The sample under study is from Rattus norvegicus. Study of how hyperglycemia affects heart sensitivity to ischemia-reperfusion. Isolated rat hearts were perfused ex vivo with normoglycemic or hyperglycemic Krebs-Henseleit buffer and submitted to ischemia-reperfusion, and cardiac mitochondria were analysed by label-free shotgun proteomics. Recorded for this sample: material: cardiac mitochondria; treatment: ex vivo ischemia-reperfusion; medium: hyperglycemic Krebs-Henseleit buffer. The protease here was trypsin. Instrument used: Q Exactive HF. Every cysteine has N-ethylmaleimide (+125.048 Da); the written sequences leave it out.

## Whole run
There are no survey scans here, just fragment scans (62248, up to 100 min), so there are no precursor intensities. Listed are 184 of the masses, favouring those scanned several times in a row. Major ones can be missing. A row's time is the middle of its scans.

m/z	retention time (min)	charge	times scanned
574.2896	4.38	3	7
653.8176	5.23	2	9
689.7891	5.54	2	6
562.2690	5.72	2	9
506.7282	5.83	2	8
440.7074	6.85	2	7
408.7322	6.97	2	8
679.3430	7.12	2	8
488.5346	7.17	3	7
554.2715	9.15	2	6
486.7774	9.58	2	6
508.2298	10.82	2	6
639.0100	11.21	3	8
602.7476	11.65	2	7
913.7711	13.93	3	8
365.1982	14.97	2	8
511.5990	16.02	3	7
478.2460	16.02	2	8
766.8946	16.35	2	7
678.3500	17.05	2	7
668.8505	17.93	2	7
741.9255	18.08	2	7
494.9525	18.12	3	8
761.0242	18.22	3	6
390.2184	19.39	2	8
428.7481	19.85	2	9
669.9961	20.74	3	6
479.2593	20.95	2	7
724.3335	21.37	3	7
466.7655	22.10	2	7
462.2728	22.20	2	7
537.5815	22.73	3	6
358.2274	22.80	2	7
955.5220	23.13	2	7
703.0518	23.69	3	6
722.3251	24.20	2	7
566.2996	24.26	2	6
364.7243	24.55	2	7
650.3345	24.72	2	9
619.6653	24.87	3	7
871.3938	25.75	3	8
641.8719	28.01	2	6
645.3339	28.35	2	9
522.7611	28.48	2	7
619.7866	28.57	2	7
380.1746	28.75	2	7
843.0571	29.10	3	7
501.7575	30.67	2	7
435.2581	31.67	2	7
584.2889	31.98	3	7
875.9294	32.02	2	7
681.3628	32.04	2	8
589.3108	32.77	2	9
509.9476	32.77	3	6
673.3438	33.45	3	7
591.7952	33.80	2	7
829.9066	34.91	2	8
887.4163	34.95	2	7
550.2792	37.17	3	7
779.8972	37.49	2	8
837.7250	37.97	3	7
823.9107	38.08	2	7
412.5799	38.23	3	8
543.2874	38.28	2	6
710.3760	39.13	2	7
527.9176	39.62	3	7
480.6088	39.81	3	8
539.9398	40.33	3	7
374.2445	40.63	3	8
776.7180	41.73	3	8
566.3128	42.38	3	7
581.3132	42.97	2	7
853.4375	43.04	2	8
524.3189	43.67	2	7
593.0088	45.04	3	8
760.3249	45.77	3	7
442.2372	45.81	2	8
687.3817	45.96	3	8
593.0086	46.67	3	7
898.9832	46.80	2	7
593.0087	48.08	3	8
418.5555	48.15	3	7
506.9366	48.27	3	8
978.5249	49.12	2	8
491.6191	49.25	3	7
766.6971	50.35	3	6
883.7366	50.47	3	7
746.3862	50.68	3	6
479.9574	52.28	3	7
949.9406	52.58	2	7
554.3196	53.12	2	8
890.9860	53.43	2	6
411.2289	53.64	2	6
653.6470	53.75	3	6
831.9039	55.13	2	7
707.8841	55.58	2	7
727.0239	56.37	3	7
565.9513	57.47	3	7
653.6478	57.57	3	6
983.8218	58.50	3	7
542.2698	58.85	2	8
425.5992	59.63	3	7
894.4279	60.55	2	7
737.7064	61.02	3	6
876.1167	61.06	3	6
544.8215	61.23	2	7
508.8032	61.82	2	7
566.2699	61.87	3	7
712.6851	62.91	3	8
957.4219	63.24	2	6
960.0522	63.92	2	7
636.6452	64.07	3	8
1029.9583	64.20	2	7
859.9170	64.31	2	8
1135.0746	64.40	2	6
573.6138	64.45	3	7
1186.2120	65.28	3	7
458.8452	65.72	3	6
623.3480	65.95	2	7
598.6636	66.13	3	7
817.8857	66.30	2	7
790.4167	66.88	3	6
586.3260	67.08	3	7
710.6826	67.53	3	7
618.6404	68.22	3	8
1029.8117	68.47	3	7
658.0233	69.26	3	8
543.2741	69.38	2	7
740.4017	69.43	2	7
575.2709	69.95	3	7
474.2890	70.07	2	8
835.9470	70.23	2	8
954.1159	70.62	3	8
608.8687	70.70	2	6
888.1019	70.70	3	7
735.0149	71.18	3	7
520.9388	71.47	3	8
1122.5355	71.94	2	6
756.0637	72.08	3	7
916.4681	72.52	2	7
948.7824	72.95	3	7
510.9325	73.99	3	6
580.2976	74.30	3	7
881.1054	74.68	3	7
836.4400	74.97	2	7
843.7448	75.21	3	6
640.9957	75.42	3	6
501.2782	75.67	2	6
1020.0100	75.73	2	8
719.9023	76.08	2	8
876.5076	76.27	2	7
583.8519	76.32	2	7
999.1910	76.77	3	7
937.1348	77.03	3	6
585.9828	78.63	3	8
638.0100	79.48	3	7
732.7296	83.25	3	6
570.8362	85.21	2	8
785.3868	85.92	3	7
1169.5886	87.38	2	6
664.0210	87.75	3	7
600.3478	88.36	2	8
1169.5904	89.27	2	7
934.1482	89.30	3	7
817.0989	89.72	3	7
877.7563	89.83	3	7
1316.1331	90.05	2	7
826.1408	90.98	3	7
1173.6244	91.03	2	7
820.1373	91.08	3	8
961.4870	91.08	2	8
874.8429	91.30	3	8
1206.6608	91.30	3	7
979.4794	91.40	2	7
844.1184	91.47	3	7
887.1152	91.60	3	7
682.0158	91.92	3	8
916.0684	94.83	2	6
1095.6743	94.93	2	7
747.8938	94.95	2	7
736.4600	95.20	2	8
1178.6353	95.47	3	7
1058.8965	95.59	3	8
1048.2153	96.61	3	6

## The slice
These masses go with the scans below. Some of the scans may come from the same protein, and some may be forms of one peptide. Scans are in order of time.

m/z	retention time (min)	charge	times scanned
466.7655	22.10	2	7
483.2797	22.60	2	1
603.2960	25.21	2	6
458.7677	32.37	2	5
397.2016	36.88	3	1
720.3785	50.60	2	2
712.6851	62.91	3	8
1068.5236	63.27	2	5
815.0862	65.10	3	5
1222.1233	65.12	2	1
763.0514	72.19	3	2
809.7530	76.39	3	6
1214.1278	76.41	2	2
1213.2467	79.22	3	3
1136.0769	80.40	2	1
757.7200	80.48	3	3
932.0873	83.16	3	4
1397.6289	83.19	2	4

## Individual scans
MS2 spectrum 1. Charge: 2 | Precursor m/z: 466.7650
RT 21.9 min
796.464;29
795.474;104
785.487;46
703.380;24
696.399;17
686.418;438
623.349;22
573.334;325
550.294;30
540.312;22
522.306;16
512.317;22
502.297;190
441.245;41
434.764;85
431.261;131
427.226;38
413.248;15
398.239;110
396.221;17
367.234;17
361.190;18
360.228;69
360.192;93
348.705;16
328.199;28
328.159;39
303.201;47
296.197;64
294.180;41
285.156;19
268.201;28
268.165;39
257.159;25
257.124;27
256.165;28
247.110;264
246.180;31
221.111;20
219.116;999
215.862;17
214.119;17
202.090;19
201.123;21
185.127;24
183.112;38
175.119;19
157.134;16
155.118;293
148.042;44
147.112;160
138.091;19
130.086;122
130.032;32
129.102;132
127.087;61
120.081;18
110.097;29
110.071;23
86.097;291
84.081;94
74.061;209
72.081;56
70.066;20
Suggested sequence: M[+15.9949]VLAAAGGVK
Est. probability: 99%
Fragment ions: 219.116: a2; 686.418: y8; 573.334: y7; 86.097: imm L/I; 247.110: b2; 502.297: y6; 147.112: y1; 129.102: y1-H2O; 431.261: y5; 130.086: y1-NH3; 84.081: imm K-NH3; 360.192: b3; 434.764: parent-CH4SO++; 360.228: y4; 296.197: b3-CH4SO; 72.081: imm V; 303.201: y3; 785.487: y9; 183.112: b2-CH4SO; 246.180: y2; 256.165: internal LAA; 257.124: internal AAGG; 185.127: internal LA; 623.349: b8-CH4SO; 285.156: internal AGGV; 367.234: b4-CH4SO; 214.119: internal AAA; 157.134: internal LA-CO

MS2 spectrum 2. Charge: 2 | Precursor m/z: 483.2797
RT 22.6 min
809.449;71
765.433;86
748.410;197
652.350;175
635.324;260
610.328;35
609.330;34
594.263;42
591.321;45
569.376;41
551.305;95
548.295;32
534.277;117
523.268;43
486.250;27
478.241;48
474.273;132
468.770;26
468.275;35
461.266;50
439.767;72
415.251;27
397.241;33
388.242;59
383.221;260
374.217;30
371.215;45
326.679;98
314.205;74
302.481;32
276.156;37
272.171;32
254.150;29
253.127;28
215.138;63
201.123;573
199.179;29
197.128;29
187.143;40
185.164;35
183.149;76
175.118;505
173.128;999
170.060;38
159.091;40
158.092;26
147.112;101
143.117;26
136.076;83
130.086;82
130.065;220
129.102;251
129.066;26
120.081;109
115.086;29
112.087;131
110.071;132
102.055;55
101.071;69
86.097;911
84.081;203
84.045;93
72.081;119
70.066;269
Suggested sequence: SLLTYGRR
Est. probability: 99%
Fragment ions: 173.128: a2; 86.097: imm L/I; 201.123: b2; 175.118: y1; 383.221: y6++; 635.324: y5-NH3; 748.410: y6-NH3; 652.350: y5; 474.273: parent-H2O++; 112.087: imm R-NH3; 534.277: y4-NH3; 326.679: y5++; 551.305: y4; 765.433: y6; 136.076: imm Y; 314.205: b3; 439.767: y7++; 215.138: internal LT; 388.242: y3; 478.241: internal TYGR; 371.215: y3-NH3; 187.143: internal LT-CO; 276.156: y4++; 397.241: b4-H2O; 374.217: y6-H2O++; 197.128: internal LT-H2O; 415.251: b4; 158.092: y1-NH3

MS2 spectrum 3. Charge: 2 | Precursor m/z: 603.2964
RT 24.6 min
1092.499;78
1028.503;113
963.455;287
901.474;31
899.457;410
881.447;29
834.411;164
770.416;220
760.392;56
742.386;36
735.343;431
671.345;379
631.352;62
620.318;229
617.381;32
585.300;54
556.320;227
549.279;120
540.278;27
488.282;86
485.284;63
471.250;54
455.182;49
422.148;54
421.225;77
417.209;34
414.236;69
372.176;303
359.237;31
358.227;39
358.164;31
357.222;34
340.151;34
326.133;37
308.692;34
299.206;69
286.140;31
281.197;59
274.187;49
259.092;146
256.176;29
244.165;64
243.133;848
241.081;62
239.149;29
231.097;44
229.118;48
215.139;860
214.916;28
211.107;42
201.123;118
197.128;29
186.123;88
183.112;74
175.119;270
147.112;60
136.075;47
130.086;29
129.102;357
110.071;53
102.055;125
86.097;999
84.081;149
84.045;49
Suggested sequence: IEEVDAQM[+15.9949]VR
Est. probability: 99%
Fragment ions: 86.097: imm L/I; 215.139: a2; 243.133: b2; 735.343: y6; 899.457: y8-CH4SO; 671.345: y6-CH4SO; 372.176: b3; 963.455: y8; 175.119: y1; 620.318: y5; 556.320: y5-CH4SO; 770.416: y7-CH4SO; 834.411: y7; 259.092: internal EE; 102.055: imm E; 549.279: y4; 201.123: internal EV-CO; 1028.503: y9-CH4SO; 1092.499: y9; 421.225: y3; 485.284: y4-CH4SO; 241.081: internal EE-H2O; 471.250: b4; 274.187: y2; 84.045: imm E-H2O; 229.118: internal EV; 231.097: internal EE-CO; 211.107: internal EV-H2O; 340.151: internal EEV-H2O; 357.222: y3-CH4SO; 358.164: internal EEV; 286.140: internal VDA; 256.176: y2-H2O

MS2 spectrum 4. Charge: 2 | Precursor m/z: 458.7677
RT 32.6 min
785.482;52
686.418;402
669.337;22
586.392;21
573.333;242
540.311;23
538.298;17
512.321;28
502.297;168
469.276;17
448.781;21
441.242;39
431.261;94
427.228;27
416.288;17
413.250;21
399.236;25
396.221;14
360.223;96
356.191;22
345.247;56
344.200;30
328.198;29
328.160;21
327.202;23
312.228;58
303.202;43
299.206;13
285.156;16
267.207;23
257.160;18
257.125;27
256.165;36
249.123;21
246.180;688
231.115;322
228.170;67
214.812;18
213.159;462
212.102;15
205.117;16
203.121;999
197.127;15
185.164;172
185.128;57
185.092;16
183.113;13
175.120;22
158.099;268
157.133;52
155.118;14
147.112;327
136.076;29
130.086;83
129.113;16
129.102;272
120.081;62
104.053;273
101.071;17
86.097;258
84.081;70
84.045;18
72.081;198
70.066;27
Relative to scan 1, this peptide measures about 15.99 Da lighter. The peaks in common include that scan's y2, y3, y4, y5, y6, y7, y8 and y9. Shifted by that mass: scan 1's b2 to 231.115, b3 to 344.200.
Suggested sequence: MVLAAAGGVK
Est. probability: 99%
Fragment ions: 203.121: a2; 246.180: y2; 213.159: internal VL; 686.418: y8; 147.112: y1; 231.115: b2; 104.053: imm M; 129.102: y1-H2O; 86.097: imm L/I; 573.333: y7; 72.081: imm V; 185.164: internal VL-CO; 502.297: y6; 360.223: y4; 431.261: y5; 130.086: y1-NH3; 84.081: imm K-NH3; 228.170: y2-H2O; 185.128: internal LA; 785.482: y9; 157.133: internal LA-CO; 303.202: y3; 256.165: internal LAA; 344.200: b3; 257.125: internal AAGG; 327.202: internal LAAA; 285.156: internal AGGV

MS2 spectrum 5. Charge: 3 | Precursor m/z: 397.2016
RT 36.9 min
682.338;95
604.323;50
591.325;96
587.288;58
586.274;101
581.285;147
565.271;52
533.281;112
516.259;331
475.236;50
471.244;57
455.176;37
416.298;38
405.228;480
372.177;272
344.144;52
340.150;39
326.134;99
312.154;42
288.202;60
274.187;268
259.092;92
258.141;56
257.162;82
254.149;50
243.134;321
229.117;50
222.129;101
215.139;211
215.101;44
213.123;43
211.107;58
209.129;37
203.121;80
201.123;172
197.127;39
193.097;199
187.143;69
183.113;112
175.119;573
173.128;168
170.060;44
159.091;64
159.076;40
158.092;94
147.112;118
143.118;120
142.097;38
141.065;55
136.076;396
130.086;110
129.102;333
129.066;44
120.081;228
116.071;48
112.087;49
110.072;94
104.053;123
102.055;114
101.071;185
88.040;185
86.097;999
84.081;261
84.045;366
Compared with scan 3, the neutral mass is about 16.00 Da lighter. The peaks in common include scan 3's b2, b3, b4, y1 and y2. Moved by the same mass: scan 3's y3 to 405.228, y4 to 533.281, y5 to 604.323.
Suggested sequence: IEEVDAQMVR
Est. probability: 99%
Fragment ions: 86.097: imm L/I; 175.119: y1; 405.228: y3; 84.045: imm E-H2O; 516.259: y4-NH3; 243.134: b2; 372.177: b3; 274.187: y2; 215.139: a2; 88.040: imm D; 101.071: imm Q; 201.123: internal EV-CO; 104.053: imm M; 102.055: imm E; 533.281: y4; 586.274: b5; 326.134: internal EVD-H2O; 158.092: y1-NH3; 259.092: internal EE; 257.162: y2-NH3; 211.107: internal EV-H2O; 471.244: b4; 344.144: internal EVD; 604.323: y5; 229.117: internal EV; 112.087: imm R-NH3; 215.101: internal VD

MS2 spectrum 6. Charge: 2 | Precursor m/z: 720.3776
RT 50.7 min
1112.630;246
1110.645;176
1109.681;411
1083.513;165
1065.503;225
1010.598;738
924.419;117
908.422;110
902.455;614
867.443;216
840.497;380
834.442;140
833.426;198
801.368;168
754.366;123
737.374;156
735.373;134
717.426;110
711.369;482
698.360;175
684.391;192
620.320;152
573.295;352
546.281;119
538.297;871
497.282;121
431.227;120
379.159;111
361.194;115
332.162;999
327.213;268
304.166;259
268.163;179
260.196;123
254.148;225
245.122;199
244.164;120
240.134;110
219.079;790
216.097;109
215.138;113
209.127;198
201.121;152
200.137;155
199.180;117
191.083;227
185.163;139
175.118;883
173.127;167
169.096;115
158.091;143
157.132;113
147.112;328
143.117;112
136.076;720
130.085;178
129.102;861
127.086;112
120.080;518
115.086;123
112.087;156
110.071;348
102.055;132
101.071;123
Suggested sequence: LSRTDLTDYLSR
Est. probability: 99%
Fragment ions: 175.118: y1; 538.297: y4; 136.076: imm Y; 902.455: b8; 711.369: parent-H2O++; 573.295: b5; 1065.503: b9; 867.443: y7; 245.122: y2-NH3; 173.127: a2; 1083.513: y9; 112.087: imm R-NH3; 620.320: y10++; 201.121: b2; 158.091: y1-NH3; 754.366: y6

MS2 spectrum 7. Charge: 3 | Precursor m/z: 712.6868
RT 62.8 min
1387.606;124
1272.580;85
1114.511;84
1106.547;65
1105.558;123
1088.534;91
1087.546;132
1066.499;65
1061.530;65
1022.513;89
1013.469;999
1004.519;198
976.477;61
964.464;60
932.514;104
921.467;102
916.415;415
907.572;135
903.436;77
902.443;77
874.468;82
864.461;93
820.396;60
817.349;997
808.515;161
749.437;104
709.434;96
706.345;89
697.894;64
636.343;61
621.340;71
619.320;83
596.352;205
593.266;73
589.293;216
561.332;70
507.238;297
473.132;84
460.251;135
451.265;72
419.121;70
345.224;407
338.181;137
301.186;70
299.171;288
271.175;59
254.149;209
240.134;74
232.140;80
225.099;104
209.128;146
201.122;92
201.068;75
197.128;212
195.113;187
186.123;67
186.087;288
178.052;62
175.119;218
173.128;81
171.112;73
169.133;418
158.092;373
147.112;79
Suggested sequence: NALISHLDGTTPVCEDIGR
Est. probability: 99%
Fragment ions: 1013.469: y8; 817.349: y6; 169.133: internal PV-CO; 916.415: y7; 345.224: y3; 158.092: a2; 507.238: y8++; 299.171: b3; 186.087: b2; 175.119: y1; 589.293: y5; 197.128: internal PV; 1004.519: b10-H2O; 338.181: internal ISH; 460.251: y4; 1387.606: y12; 1105.558: b11-H2O; 225.099: internal SH; 749.437: b7; 921.467: b9; 864.461: b8; 201.122: internal IS; 1022.513: b10; 1272.580: y11; 473.132: internal CED; 1114.511: y9; 619.320: b6-NH3; 173.128: internal IS-CO; 232.140: y2; 171.112: internal IG; 451.265: internal LISH; 1106.547: b11-NH3; 636.343: b6; 271.175: a3

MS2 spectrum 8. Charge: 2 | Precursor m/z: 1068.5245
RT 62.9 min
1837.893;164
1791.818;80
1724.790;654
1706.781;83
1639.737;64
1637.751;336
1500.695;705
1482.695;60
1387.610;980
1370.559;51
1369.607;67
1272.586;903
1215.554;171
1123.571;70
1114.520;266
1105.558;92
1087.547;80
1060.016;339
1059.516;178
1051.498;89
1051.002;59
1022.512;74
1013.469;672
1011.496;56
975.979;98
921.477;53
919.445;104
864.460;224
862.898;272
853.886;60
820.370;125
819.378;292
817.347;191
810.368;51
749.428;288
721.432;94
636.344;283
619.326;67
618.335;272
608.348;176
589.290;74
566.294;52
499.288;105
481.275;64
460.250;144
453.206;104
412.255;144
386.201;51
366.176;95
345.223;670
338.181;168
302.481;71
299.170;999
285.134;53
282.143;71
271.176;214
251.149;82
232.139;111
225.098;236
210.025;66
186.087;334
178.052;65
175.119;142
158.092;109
Same neutral mass as scan 7, at another charge and at about the same time. Shared peaks include that scan's y3, y4, y5, y6, y8, y9, y11 and y12.
Suggested sequence: NALISHLDGTTPVCEDIGR
Est. probability: 99%
Fragment ions: 299.170: b3; 1387.610: y12; 1272.586: y11; 1500.695: y13; 1013.469: y8; 345.223: y3; 1724.790: y15; 1060.016: parent-NH3++; 1637.751: y14; 186.087: b2; 819.378: y14++; 749.428: b7; 636.344: b6; 618.335: b6-H2O; 862.898: y15++; 1114.520: y9; 225.098: internal SH; 864.460: b8; 271.176: a3; 817.347: y6; 1059.516: parent-H2O++; 608.348: a6; 1215.554: y10; 338.181: internal ISH; 460.250: y4; 412.255: b4; 175.119: y1; 232.139: y2; 158.092: a2; 499.288: b5; 453.206: internal SHLD; 919.445: y16++; 975.979: y17++; 366.176: internal HLD; 721.432: a7; 1105.558: b11-H2O; 1706.781: y15-H2O; 251.149: internal HL; 1791.818: b16; 589.290: y5; 1022.512: b10; 282.143: b3-NH3; 1123.571: b11; 619.326: b6-NH3; 1369.607: y12-H2O; 481.275: b5-H2O; 1482.695: y13-H2O; 853.886: y15-H2O++; 1011.496: y18++; 921.477: b9; 810.368: y14-H2O++

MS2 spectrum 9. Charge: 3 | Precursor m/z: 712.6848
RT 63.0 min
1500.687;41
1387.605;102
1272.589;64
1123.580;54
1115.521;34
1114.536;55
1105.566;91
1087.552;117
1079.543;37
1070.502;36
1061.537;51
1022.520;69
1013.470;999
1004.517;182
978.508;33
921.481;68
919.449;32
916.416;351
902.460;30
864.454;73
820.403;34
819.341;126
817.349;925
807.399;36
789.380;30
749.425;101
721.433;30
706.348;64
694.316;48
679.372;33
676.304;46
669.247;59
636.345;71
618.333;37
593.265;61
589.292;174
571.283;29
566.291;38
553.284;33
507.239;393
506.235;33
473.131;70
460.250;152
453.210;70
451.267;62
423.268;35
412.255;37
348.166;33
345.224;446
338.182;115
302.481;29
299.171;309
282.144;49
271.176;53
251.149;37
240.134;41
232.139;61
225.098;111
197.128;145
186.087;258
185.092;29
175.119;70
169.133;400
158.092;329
The same neutral mass as scan 8, at another charge and at about the same time. Recurring here: scan 8's y3, y4, y5, y6, y8, y11, y12 and y13.
Suggested sequence: NALISHLDGTTPVCEDIGR
Est. probability: 99%
Fragment ions: 1013.470: y8; 817.349: y6; 345.224: y3; 169.133: internal PV-CO; 507.239: y8++; 916.416: y7; 158.092: a2; 299.171: b3; 186.087: b2; 1004.517: b10-H2O; 589.292: y5; 460.250: y4; 197.128: internal PV; 338.182: internal ISH; 225.098: internal SH; 1387.605: y12; 749.425: b7; 1105.566: b11-H2O; 864.454: b8; 636.345: b6; 175.119: y1; 473.131: internal CED; 453.210: internal SHLD; 1022.520: b10; 921.481: b9; 1272.589: y11; 451.267: internal LISH; 232.139: y2; 1123.580: b11; 271.176: a3; 282.144: b3-NH3; 694.316: y12++; 1500.687: y13; 618.333: b6-H2O; 412.255: b4; 251.149: internal HL; 553.284: b11-H2O++; 721.433: a7; 571.283: y5-H2O

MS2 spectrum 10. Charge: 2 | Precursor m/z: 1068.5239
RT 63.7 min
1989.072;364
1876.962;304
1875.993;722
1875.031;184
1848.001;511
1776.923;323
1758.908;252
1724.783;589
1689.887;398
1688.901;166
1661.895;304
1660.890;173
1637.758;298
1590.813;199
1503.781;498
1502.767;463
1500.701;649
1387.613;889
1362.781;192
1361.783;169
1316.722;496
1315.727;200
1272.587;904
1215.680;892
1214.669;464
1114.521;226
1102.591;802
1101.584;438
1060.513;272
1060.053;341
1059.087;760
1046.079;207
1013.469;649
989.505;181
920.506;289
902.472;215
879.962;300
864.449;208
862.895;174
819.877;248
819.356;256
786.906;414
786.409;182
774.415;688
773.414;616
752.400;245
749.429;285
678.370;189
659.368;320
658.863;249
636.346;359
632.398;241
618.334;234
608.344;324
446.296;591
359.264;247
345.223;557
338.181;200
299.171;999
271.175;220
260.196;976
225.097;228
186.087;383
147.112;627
The same neutral mass as scan 9, at another charge. The peaks in common include that scan's b6, b7, b8, y3, y8, y11, y12 and y13.
Suggested sequence: NALISHLDGTTPVCEDIGR
Est. probability: 99%
Fragment ions: 299.171: b3; 1272.587: y11; 1387.613: y12; 1500.701: y13; 1013.469: y8; 1724.783: y15; 345.223: y3; 186.087: b2; 636.346: b6; 1637.758: y14; 749.429: b7; 618.334: b6-H2O; 1114.521: y9; 271.175: a3; 864.449: b8; 338.181: internal ISH; 862.895: y15++
Probably co-isolated: STTLRVDQSILTGESVSVIK/2 at m/z 1067.09, with 147.112: y1; 260.196: y2; 359.264: y3; 446.296: y4; 632.398: y6; 773.414: b7; 1101.584: b10; 1214.669: b11; 1315.727: b12

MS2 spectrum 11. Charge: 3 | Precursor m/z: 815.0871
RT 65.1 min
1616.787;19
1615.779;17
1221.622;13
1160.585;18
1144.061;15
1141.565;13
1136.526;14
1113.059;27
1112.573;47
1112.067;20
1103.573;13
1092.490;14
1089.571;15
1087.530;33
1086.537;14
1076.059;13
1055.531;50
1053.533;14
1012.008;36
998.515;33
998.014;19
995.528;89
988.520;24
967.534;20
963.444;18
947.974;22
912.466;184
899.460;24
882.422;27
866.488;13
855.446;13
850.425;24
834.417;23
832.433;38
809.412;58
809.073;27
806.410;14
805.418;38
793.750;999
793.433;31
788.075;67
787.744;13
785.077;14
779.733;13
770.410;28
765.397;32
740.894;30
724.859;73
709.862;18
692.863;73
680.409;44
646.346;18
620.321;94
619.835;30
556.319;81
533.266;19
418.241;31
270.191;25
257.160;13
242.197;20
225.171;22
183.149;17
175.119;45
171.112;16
Against scan 3, the neutral mass is about 1237.66 Da heavier. The peaks in common include scan 3's y1, y5, y7, y8 and y9.
Suggested sequence: RIPLAEWESRIEEVDAQM[+15.9949]VR
Est. probability: 99%
Fragment ions: 793.750: parent-CH4SO+++; 912.466: b15++; 620.321: y5; 995.528: b8; 556.319: y5-CH4SO; 724.859: y12++; 692.863: y12-CH4SO++; 809.412: parent-NH3+++; 1055.531: y18-CH4SO++; 1112.573: y19-CH4SO++ 13C; 175.119: y1; 680.409: b6; 805.418: b13++; 1012.008: b17++; 1087.530: y18++; 740.894: b12++; 619.835: b10++; 770.410: y7-CH4SO; 809.073: parent-H2O+++; 882.422: y14++; 270.191: b2; 850.425: y14-CH4SO++; 899.460: y8-CH4SO; 834.417: y7; 947.974: b16++; 967.534: a8; 1112.067: y19-CH4SO++; 242.197: a2; 533.266: b9-NH3++; 963.444: y8; 1144.061: y19++; 1092.490: y9; 257.160: y2-NH3; 1221.622: b10-NH3; 866.488: b7
Probably co-isolated: VASEQSSHPTCTVGVWIDVGSR/3 at m/z 814.05, with 171.112: b2; 418.241: y4; 646.346: y6; 832.433: y7; 988.520: y9

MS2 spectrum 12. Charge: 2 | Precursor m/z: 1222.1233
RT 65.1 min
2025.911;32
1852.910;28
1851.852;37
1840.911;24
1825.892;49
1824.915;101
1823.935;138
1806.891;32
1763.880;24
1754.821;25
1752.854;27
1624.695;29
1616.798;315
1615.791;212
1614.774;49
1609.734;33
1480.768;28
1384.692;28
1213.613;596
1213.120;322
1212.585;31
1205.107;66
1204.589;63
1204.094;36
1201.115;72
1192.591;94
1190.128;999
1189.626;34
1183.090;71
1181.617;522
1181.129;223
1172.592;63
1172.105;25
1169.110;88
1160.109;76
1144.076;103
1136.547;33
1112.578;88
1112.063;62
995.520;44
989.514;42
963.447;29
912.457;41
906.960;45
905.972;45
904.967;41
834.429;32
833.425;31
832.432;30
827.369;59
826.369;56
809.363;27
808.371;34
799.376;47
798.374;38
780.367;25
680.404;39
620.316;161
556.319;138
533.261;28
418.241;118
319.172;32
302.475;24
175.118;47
The same neutral mass as scan 11, in a different charge state and at about the same time. The peaks in common include scan 11's b6, b8, b15++, y1, y5, y7, y8 and y19++.
Suggested sequence: RIPLAEWESRIEEVDAQM[+15.9949]VR
Est. probability: 90%
Fragment ions: 1213.613: parent-NH3++; 1213.120: parent-H2O++; 620.316: y5; 1823.935: b15; 556.319: y5-CH4SO; 1144.076: y19++; 1112.063: y19-CH4SO++; 175.118: y1; 995.520: b8; 912.457: b15++; 680.404: b6; 1806.891: b15-NH3; 834.429: y7; 963.447: y8; 1480.768: b12; 780.367: y13-H2O++
Probably co-isolated: VASEQSSHPTCTVGVWIDVGSR/2 at m/z 1220.58, with 319.172: y3; 418.241: y4; 533.261: y5; 826.369: b8; 832.432: y7

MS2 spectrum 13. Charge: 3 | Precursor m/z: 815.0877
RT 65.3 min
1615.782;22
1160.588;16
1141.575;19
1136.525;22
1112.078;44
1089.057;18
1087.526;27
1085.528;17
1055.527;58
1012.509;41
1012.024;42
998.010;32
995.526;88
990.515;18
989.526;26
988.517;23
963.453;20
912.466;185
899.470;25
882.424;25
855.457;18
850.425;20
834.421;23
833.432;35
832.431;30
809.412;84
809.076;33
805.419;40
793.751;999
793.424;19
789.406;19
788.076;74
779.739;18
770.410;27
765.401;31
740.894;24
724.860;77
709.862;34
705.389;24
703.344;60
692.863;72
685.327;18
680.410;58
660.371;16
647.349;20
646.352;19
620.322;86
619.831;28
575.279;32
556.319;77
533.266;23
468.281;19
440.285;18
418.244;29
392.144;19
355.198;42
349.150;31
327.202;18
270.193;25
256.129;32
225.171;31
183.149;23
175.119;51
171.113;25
Same precursor as scan 11 and at about the same time. The peaks in common include that scan's b17++, y1, y5, y7, y8, y12++, y14++ and y18++.
Suggested sequence: RIPLAEWESRIEEVDAQM[+15.9949]VR
Est. probability: 99%
Fragment ions: 793.751: parent-CH4SO+++; 912.466: b15++; 995.526: b8; 620.322: y5; 809.412: parent-NH3+++; 724.860: y12++; 556.319: y5-CH4SO; 692.863: y12-CH4SO++; 680.410: b6; 1055.527: y18-CH4SO++; 175.119: y1; 1012.024: b17++; 805.419: b13++; 809.076: parent-H2O+++; 619.831: b10++; 770.410: y7-CH4SO; 1087.526: y18++; 270.193: b2; 882.424: y14++; 740.894: b12++; 533.266: b9-NH3++; 834.421: y7; 963.453: y8; 850.425: y14-CH4SO++; 1141.575: y10-CH4SO; 1085.528: b18++

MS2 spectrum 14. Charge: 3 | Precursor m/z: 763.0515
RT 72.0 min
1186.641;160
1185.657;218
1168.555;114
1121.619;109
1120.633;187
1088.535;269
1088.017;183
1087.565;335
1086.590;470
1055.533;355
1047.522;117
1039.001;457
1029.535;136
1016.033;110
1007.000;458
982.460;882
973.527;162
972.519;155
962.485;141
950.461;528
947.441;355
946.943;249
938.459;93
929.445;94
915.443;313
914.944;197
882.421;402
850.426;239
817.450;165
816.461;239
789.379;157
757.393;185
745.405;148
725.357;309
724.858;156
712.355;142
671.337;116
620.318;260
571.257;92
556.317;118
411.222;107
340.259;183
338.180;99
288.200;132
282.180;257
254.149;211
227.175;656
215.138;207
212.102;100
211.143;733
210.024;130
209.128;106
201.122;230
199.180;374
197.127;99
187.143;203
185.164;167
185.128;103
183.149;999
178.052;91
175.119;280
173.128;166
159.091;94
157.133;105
Compared with scan 11, this peptide measures about 156.11 Da lighter. Shared peaks include that scan's y1, y5, y12++ and y14++.
Suggested sequence: IPLAEWESRIEEVDAQM[+15.9949]VR
Est. probability: 90%
Fragment ions: 183.149: a2; 982.460: y16++; 211.143: b2; 950.461: y16-CH4SO++; 1007.000: y17-CH4SO++; 1039.001: y17++; 882.421: y14++; 947.441: y15++ 13C; 915.443: y15-CH4SO++ 13C; 725.357: y18+++; 175.119: y1; 620.318: y5; 282.180: internal PLA; 946.943: y15++; 850.426: y14-CH4SO++; 914.944: y15-CH4SO++; 789.379: y13++; 724.858: y12++; 556.317: y5-CH4SO; 411.222: internal PLAE; 159.091: imm W

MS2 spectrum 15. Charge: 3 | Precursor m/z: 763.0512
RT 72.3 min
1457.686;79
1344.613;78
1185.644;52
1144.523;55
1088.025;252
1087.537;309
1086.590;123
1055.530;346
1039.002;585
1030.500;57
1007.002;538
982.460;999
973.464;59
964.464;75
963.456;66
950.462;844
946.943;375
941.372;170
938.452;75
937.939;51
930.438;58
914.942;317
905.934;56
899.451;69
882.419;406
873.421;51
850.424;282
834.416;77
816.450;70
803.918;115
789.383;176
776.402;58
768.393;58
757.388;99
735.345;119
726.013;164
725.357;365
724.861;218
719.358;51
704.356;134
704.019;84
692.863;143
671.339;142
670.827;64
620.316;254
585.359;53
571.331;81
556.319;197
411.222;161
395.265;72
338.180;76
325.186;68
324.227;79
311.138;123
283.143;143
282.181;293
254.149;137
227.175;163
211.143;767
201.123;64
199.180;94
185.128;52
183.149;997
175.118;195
The same precursor as scan 14 and at about the same time. Recurring here: scan 14's y5, y12++, y13++, y14++, y15++, y16++, y17++ and y18+++.
Suggested sequence: IPLAEWESRIEEVDAQM[+15.9949]VR
Est. probability: 99%
Fragment ions: 982.460: y16++; 183.149: a2; 950.462: y16-CH4SO++; 211.143: b2; 1039.002: y17++; 1007.002: y17-CH4SO++; 882.419: y14++; 946.943: y15++; 725.357: y18+++; 1055.530: y18-CH4SO++; 914.942: y15-CH4SO++; 1087.537: y18++; 282.181: internal PLA; 850.424: y14-CH4SO++; 620.316: y5; 724.861: y12++; 556.319: y5-CH4SO; 175.118: y1; 789.383: y13++; 411.222: internal PLAE; 692.863: y12-CH4SO++; 735.345: y6; 757.388: y13-CH4SO++; 324.227: b3; 834.416: y7; 964.464: y8 13C; 395.265: b4; 899.451: y8-CH4SO; 963.456: y8; 973.464: y16-H2O++; 768.393: b13-NH3++; 185.128: internal LA; 937.939: y15-H2O++; 873.421: y14-H2O++

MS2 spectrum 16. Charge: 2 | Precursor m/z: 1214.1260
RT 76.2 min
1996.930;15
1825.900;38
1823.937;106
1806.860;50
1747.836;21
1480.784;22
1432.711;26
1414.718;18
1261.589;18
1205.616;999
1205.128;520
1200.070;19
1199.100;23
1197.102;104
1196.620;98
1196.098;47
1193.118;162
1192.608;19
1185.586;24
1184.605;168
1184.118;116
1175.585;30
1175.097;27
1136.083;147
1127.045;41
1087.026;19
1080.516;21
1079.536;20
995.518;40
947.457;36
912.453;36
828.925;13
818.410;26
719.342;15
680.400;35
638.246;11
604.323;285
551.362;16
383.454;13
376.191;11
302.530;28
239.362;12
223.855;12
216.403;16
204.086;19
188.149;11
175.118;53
Relative to scan 12, this peptide measures about 15.99 Da lighter. The peaks in common include that scan's b6, b8, b12, b15, b15++ and y1. Moved by the same mass, divided by the ion's charge: that scan's y5 to 604.323, y8 to 947.457, y19++ to 1136.083.
Suggested sequence: RIPLAEWESRIEEVDAQMVR
Est. probability: 99%
Fragment ions: 1205.616: parent-NH3++; 1205.128: parent-H2O++; 604.323: y5; 1136.083: y19++; 1823.937: b15; 175.118: y1; 1806.860: b15-NH3; 1127.045: b19++; 995.518: b8; 947.457: y8; 912.453: b15++; 680.400: b6; 1432.711: y12; 818.410: y7; 1480.784: b12; 1747.836: y14; 1079.536: y18++; 1414.718: y12-H2O; 551.362: b5; 719.342: y6

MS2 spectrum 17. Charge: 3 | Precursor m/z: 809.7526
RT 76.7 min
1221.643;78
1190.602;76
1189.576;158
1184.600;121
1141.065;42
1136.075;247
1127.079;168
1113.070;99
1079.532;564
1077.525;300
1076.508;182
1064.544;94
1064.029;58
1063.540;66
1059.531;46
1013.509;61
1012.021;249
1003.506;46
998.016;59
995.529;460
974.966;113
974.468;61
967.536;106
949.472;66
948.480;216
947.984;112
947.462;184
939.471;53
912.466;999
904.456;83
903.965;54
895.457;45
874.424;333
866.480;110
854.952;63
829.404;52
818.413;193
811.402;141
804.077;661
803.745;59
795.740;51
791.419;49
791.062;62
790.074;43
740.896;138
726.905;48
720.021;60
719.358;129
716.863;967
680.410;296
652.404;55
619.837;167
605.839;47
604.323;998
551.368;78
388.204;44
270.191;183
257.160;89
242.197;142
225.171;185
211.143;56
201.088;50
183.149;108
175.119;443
Same neutral mass as scan 16, at another charge and at about the same time. The peaks in common include scan 16's b15++, y1, y5, y6, y7, y8, y18++ and y19++.
Suggested sequence: RIPLAEWESRIEEVDAQMVR
Est. probability: 99%
Fragment ions: 912.466: b15++; 604.323: y5; 716.863: y12++; 804.077: parent-NH3+++; 1079.532: y18++; 995.529: b8; 175.119: y1; 874.424: y14++; 1077.525: b18++; 680.410: b6; 1012.021: b17++; 1136.075: y19++; 948.480: b16++ 13C; 818.413: y7; 947.462: y8; 270.191: b2; 1076.508: y9; 1127.079: b19++; 619.837: b10++; 1189.576: y10; 242.197: a2; 740.896: b12++; 719.358: y6; 974.966: y16++ 13C; 947.984: b16++; 866.480: b7; 183.149: internal IP-CO; 967.536: a8; 1064.544: b9-H2O; 257.160: y2-NH3; 551.368: b5; 1221.643: b10-NH3; 854.952: b14++; 974.468: y16++; 720.021: y18+++; 803.745: parent-H2O+++; 211.143: internal IP; 903.965: b15-NH3++; 939.471: b16-NH3++; 201.088: internal AE; 1003.506: b17-NH3++; 388.204: y3-NH3

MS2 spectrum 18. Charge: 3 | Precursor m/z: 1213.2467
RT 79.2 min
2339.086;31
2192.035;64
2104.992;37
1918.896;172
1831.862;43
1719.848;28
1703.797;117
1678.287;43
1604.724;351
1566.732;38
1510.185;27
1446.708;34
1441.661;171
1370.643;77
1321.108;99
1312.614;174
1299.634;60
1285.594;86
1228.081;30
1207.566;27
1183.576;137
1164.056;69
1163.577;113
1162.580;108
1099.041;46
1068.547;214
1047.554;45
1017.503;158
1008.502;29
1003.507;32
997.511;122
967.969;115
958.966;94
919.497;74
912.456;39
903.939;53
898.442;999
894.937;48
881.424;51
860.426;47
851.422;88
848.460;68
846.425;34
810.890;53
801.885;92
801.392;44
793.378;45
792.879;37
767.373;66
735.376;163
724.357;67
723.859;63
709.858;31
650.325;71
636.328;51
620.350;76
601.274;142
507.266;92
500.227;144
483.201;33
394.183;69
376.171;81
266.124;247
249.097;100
Suggested sequence: HQQLLDLAQDHFSSVSQVYEEDAVPSITPCR
Est. probability: 99%
Fragment ions: 898.442: y7; 1604.724: y13; 266.124: b2; 1068.547: y9; 1312.614: y11; 1918.896: y16; 1441.661: y12; 735.376: b6; 1017.503: b18++; 500.227: y3; 601.274: y4; 1183.576: y10; 997.511: y8; 1703.797: y14; 967.969: b17++; 1163.577: b10 13C; 1162.580: b10; 249.097: b2-NH3; 1321.108: b23++; 958.966: b17-H2O++; 507.266: b4; 801.885: b14-H2O++; 851.422: b15-H2O++; 1285.594: b22++; 376.171: b3-H2O; 1370.643: b24++; 620.350: b5; 919.497: b8; 650.325: b11++; 394.183: b3; 848.460: b7; 724.357: b12++ 13C; 767.373: b13++; 723.859: b12++; 1299.634: b11; 903.939: b16++; 810.890: b14++; 881.424: y7-NH3; 894.937: b16-H2O++; 860.426: b15++; 1099.041: b19++; 1047.554: b9; 801.392: y6; 1678.287: y29-NH3++; 1831.862: y15; 2104.992: y18; 1446.708: b12; 483.201: y3-NH3; 2339.086: y20; 1228.081: b21++; 1008.502: b18-H2O++; 1719.848: b15; 1207.566: parent-NH3+++

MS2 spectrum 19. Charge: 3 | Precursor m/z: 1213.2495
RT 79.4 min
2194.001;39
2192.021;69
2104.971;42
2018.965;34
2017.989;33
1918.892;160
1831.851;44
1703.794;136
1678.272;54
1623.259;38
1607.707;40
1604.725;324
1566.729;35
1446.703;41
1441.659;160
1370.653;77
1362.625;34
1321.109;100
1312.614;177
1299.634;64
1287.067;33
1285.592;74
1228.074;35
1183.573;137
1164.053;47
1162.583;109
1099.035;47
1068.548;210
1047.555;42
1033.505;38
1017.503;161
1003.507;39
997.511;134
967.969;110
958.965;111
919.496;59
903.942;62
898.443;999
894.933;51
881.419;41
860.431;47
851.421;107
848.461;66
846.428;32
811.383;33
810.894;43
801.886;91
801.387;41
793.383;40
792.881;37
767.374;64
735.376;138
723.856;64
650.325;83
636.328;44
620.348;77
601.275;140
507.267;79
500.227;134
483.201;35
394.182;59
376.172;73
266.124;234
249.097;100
Same precursor as scan 18 and at about the same time. Shared peaks include that scan's y10, y11, y12, y13, y14, y15, y16 and y18.
Suggested sequence: HQQLLDLAQDHFSSVSQVYEEDAVPSITPCR
Est. probability: 99%
Fragment ions: 898.443: y7; 1604.725: y13; 266.124: b2; 1068.548: y9; 1312.614: y11; 1017.503: b18++; 1441.659: y12; 1918.892: y16; 601.275: y4; 735.376: b6; 1183.573: y10; 1703.794: y14; 500.227: y3; 997.511: y8; 958.965: b17-H2O++; 967.969: b17++; 1162.583: b10; 851.421: b15-H2O++; 1321.109: b23++; 249.097: b2-NH3; 801.886: b14-H2O++; 650.325: b11++; 507.267: b4; 620.348: b5; 1370.653: b24++; 1285.592: b22++; 376.172: b3-H2O; 2192.021: y19; 848.461: b7; 723.856: b12++; 1299.634: b11; 767.374: b13++; 903.942: b16++; 919.496: b8; 394.182: b3; 894.933: b16-H2O++; 1099.035: b19++; 860.431: b15++; 1831.851: y15; 810.894: b14++; 1047.555: b9; 2104.971: y18; 881.419: y7-NH3; 801.387: y6; 1446.703: b12; 483.201: y3-NH3; 1228.074: b21++

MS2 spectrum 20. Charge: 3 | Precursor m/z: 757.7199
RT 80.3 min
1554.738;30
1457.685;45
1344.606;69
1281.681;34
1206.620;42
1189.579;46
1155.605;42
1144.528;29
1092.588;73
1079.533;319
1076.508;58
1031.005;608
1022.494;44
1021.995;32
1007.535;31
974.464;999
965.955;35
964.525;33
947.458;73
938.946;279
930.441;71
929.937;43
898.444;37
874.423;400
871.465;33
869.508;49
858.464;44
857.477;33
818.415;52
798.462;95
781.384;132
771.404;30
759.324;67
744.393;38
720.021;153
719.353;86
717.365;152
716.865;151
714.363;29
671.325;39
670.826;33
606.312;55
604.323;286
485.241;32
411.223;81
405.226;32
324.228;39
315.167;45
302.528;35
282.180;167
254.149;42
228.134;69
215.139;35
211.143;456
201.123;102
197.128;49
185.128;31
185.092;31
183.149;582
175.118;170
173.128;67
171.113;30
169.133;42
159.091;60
Against scan 15, this peptide measures about 15.99 Da lighter. The peaks in common include that scan's b2, b3 and y1. Moved by the same mass, divided by the ion's charge: scan 15's y5 to 604.323, y6 to 719.353, y7 to 818.415, y8 to 947.458, y12++ to 716.865.
Suggested sequence: IPLAEWESRIEEVDAQMVR
Est. probability: 99%
Fragment ions: 974.464: y16++; 1031.005: y17++; 183.149: a2; 211.143: b2; 874.423: y14++; 1079.533: y18++; 604.323: y5; 938.946: y15++; 175.118: y1; 282.180: internal PLA; 720.021: y18+++; 717.365: y12++ 13C; 716.865: y12++; 781.384: y13++; 719.353: y6; 411.223: internal PLAE; 947.458: y8; 930.441: y8-NH3; 159.091: imm W; 1076.508: y9; 818.415: y7; 1189.579: y10; 1022.494: y17-NH3++; 929.937: y15-H2O++; 324.228: b3; 965.955: y16-NH3++; 405.226: y3; 1021.995: y17-H2O++; 185.128: internal LA

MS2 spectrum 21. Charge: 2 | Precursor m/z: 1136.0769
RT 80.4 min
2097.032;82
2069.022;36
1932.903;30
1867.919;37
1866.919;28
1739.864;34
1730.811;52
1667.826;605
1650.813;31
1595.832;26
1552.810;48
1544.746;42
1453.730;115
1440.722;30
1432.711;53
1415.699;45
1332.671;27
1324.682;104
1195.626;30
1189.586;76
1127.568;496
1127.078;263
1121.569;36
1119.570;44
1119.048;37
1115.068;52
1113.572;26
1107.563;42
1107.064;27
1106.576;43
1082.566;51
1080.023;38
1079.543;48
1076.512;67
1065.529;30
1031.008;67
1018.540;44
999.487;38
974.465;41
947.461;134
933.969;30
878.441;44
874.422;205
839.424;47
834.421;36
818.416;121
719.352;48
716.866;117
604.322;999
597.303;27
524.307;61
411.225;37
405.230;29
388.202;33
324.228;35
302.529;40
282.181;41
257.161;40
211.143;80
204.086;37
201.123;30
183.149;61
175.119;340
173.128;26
Same neutral mass as scan 20, at another charge and at about the same time. Shared peaks include scan 20's y8, y9, y10, y12++, y14++, y16++, y17++ and y18++.
Suggested sequence: IPLAEWESRIEEVDAQMVR
Est. probability: 99%
Fragment ions: 604.322: y5; 1667.826: b14; 1127.568: parent-NH3++; 175.119: y1; 1127.078: parent-H2O++; 874.422: y14++; 947.461: y8; 818.416: y7; 716.866: y12++; 1453.730: b12; 1324.682: b11; 2097.032: b18; 211.143: b2; 1189.586: y10; 1031.008: y17++; 1076.512: y9; 183.149: a2; 524.307: b5; 1432.711: y12; 1730.811: y14-NH3; 1082.566: b9; 1079.543: y18++; 1552.810: b13; 719.352: y6; 839.424: b7; 1415.699: y12-NH3; 1544.746: y13-NH3; 974.465: y16++; 282.181: internal PLA; 257.161: y2-NH3; 999.487: b17++; 1867.919: b16 13C; 411.225: internal PLAE; 834.421: b14++; 324.228: b3; 388.202: y3-NH3; 1650.813: b14-NH3; 933.969: b16++; 1195.626: b10; 1065.529: b9-NH3; 405.230: y3; 1866.919: b16; 597.303: internal PLAEW

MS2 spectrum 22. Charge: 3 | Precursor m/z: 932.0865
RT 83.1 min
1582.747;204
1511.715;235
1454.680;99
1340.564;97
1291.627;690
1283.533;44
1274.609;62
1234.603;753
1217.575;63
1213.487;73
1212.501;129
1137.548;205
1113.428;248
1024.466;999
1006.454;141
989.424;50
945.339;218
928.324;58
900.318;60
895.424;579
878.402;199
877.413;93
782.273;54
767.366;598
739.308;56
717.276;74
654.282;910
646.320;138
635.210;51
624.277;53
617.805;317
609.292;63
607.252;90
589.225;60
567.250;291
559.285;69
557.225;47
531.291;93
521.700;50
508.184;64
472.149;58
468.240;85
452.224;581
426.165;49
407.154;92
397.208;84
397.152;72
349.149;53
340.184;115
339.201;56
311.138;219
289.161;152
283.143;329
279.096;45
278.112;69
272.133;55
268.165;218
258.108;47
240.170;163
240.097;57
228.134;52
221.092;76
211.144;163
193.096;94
Suggested sequence: YFYDQCPAVAGYGPIEQLSDYNR
Est. probability: 99%
Fragment ions: 1024.466: y8; 654.282: y5; 1234.603: y10; 1291.627: y11; 767.366: y6; 452.224: y3; 895.424: y7; 283.143: a2; 617.805: y10++; 567.250: y4; 1113.428: b8; 1511.715: y13; 311.138: b2; 268.165: internal PAV; 945.339: b6; 1137.548: y9; 1582.747: y14; 878.402: y7-NH3; 211.144: internal PI; 289.161: y2; 1006.454: y8-H2O; 646.320: y11++; 1212.501: b9; 340.184: internal PIE; 1454.680: y12; 1340.564: b11; 193.096: internal GY-CO; 877.413: y7-H2O; 407.154: internal YDQ; 468.240: internal PIEQ; 397.208: internal GPIE; 221.092: internal GY; 397.152: internal CPA; 559.285: internal PAVAGY; 278.112: internal YN; 609.292: y10-NH3++; 1217.575: y10-NH3; 1274.609: y11-NH3; 589.225: b4; 472.149: internal DQC; 928.324: b6-NH3; 240.097: internal EQ-H2O; 339.201: internal PAVA; 272.133: y2-NH3; 349.149: internal AGYG; 228.134: internal VAG; 635.210: internal YDQC; 426.165: internal FYD; 258.108: internal EQ; 279.096: internal YD; 1283.533: b10

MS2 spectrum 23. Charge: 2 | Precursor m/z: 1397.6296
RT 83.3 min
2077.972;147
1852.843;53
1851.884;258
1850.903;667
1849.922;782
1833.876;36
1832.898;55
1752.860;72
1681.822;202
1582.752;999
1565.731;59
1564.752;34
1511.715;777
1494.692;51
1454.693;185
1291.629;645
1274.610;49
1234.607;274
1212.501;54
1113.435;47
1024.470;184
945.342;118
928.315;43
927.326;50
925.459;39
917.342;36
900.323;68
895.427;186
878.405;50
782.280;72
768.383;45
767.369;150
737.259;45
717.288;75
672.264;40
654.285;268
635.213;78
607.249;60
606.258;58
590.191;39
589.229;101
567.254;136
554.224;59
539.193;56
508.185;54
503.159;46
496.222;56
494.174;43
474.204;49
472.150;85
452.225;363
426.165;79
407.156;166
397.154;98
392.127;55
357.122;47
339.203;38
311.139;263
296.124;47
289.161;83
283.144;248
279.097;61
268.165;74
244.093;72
The same neutral mass as scan 22, in a different charge state and at about the same time. Recurring here: scan 22's y6, y7, y8, y10, y11, y12, y13 and y14.
Suggested sequence: YFYDQCPAVAGYGPIEQLSDYNR
Est. probability: 99%
Fragment ions: 1582.752: y14; 1849.922: y17; 1511.715: y13; 1291.629: y11; 452.225: y3; 1234.607: y10; 654.285: y5; 311.139: b2; 283.144: a2; 1681.822: y15; 895.427: y7; 1454.693: y12; 1024.470: y8; 407.156: internal YDQ; 767.369: y6; 2077.972: y18; 567.254: y4; 945.342: b6; 589.229: b4; 397.154: internal CPA; 472.150: internal DQC; 289.161: y2; 426.165: internal FYD; 635.213: internal YDQC; 717.288: b5; 268.165: internal PAV; 1752.860: y16; 244.093: internal DQ; 279.097: internal YD; 1565.731: y14-NH3; 554.224: internal FYDQ; 496.222: internal CPAV; 1832.898: y17-NH3; 1212.501: b9; 1494.692: y13-NH3; 878.405: y7-NH3; 474.204: b3; 1274.610: y11-NH3; 357.122: internal QC; 1113.435: b8; 928.315: b6-NH3; 925.459: y17++; 339.203: internal PAVA; 1564.752: y14-H2O

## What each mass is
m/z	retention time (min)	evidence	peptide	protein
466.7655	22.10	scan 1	M[+15.9949]VLAAAGGVK	Uqcrc1
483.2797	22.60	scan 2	SLLTYGRR	Uqcrc1
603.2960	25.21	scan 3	IEEVDAQM[+15.9949]VR	Uqcrc1
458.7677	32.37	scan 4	MVLAAAGGVK	Uqcrc1
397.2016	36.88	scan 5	IEEVDAQMVR	Uqcrc1
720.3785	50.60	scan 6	LSRTDLTDYLSR	Uqcrc1
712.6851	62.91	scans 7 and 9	NALISHLDGTTPVCEDIGR	Uqcrc1
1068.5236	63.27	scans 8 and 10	NALISHLDGTTPVCEDIGR	Uqcrc1
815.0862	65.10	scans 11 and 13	RIPLAEWESRIEEVDAQM[+15.9949]VR	Uqcrc1
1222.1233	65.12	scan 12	RIPLAEWESRIEEVDAQM[+15.9949]VR	Uqcrc1
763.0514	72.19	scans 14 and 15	IPLAEWESRIEEVDAQM[+15.9949]VR	Uqcrc1
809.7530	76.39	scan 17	RIPLAEWESRIEEVDAQMVR	Uqcrc1
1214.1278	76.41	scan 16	RIPLAEWESRIEEVDAQMVR	Uqcrc1
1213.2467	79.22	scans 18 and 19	HQQLLDLAQDHFSSVSQVYEEDAVPSITPCR	Uqcrc1
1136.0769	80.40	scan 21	IPLAEWESRIEEVDAQMVR	Uqcrc1
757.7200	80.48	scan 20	IPLAEWESRIEEVDAQMVR	Uqcrc1
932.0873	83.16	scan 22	YFYDQCPAVAGYGPIEQLSDYNR	Uqcrc1
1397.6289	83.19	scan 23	YFYDQCPAVAGYGPIEQLSDYNR	Uqcrc1

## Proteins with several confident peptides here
- Scans 1, 2, 3, 4, 5, 6, 7, 8, 9, 10, 11, 12, 13, 14, 15, 16, 17, 18, 19, 20, 21, 22 and 23: 9 peptides of Cytochrome b-c1 complex subunit 1, mitochondrial (Uqcrc1, Q68FY0). These scans cover residues 211-222, 229-269, 397-442 and 448-470 of its 480 residues.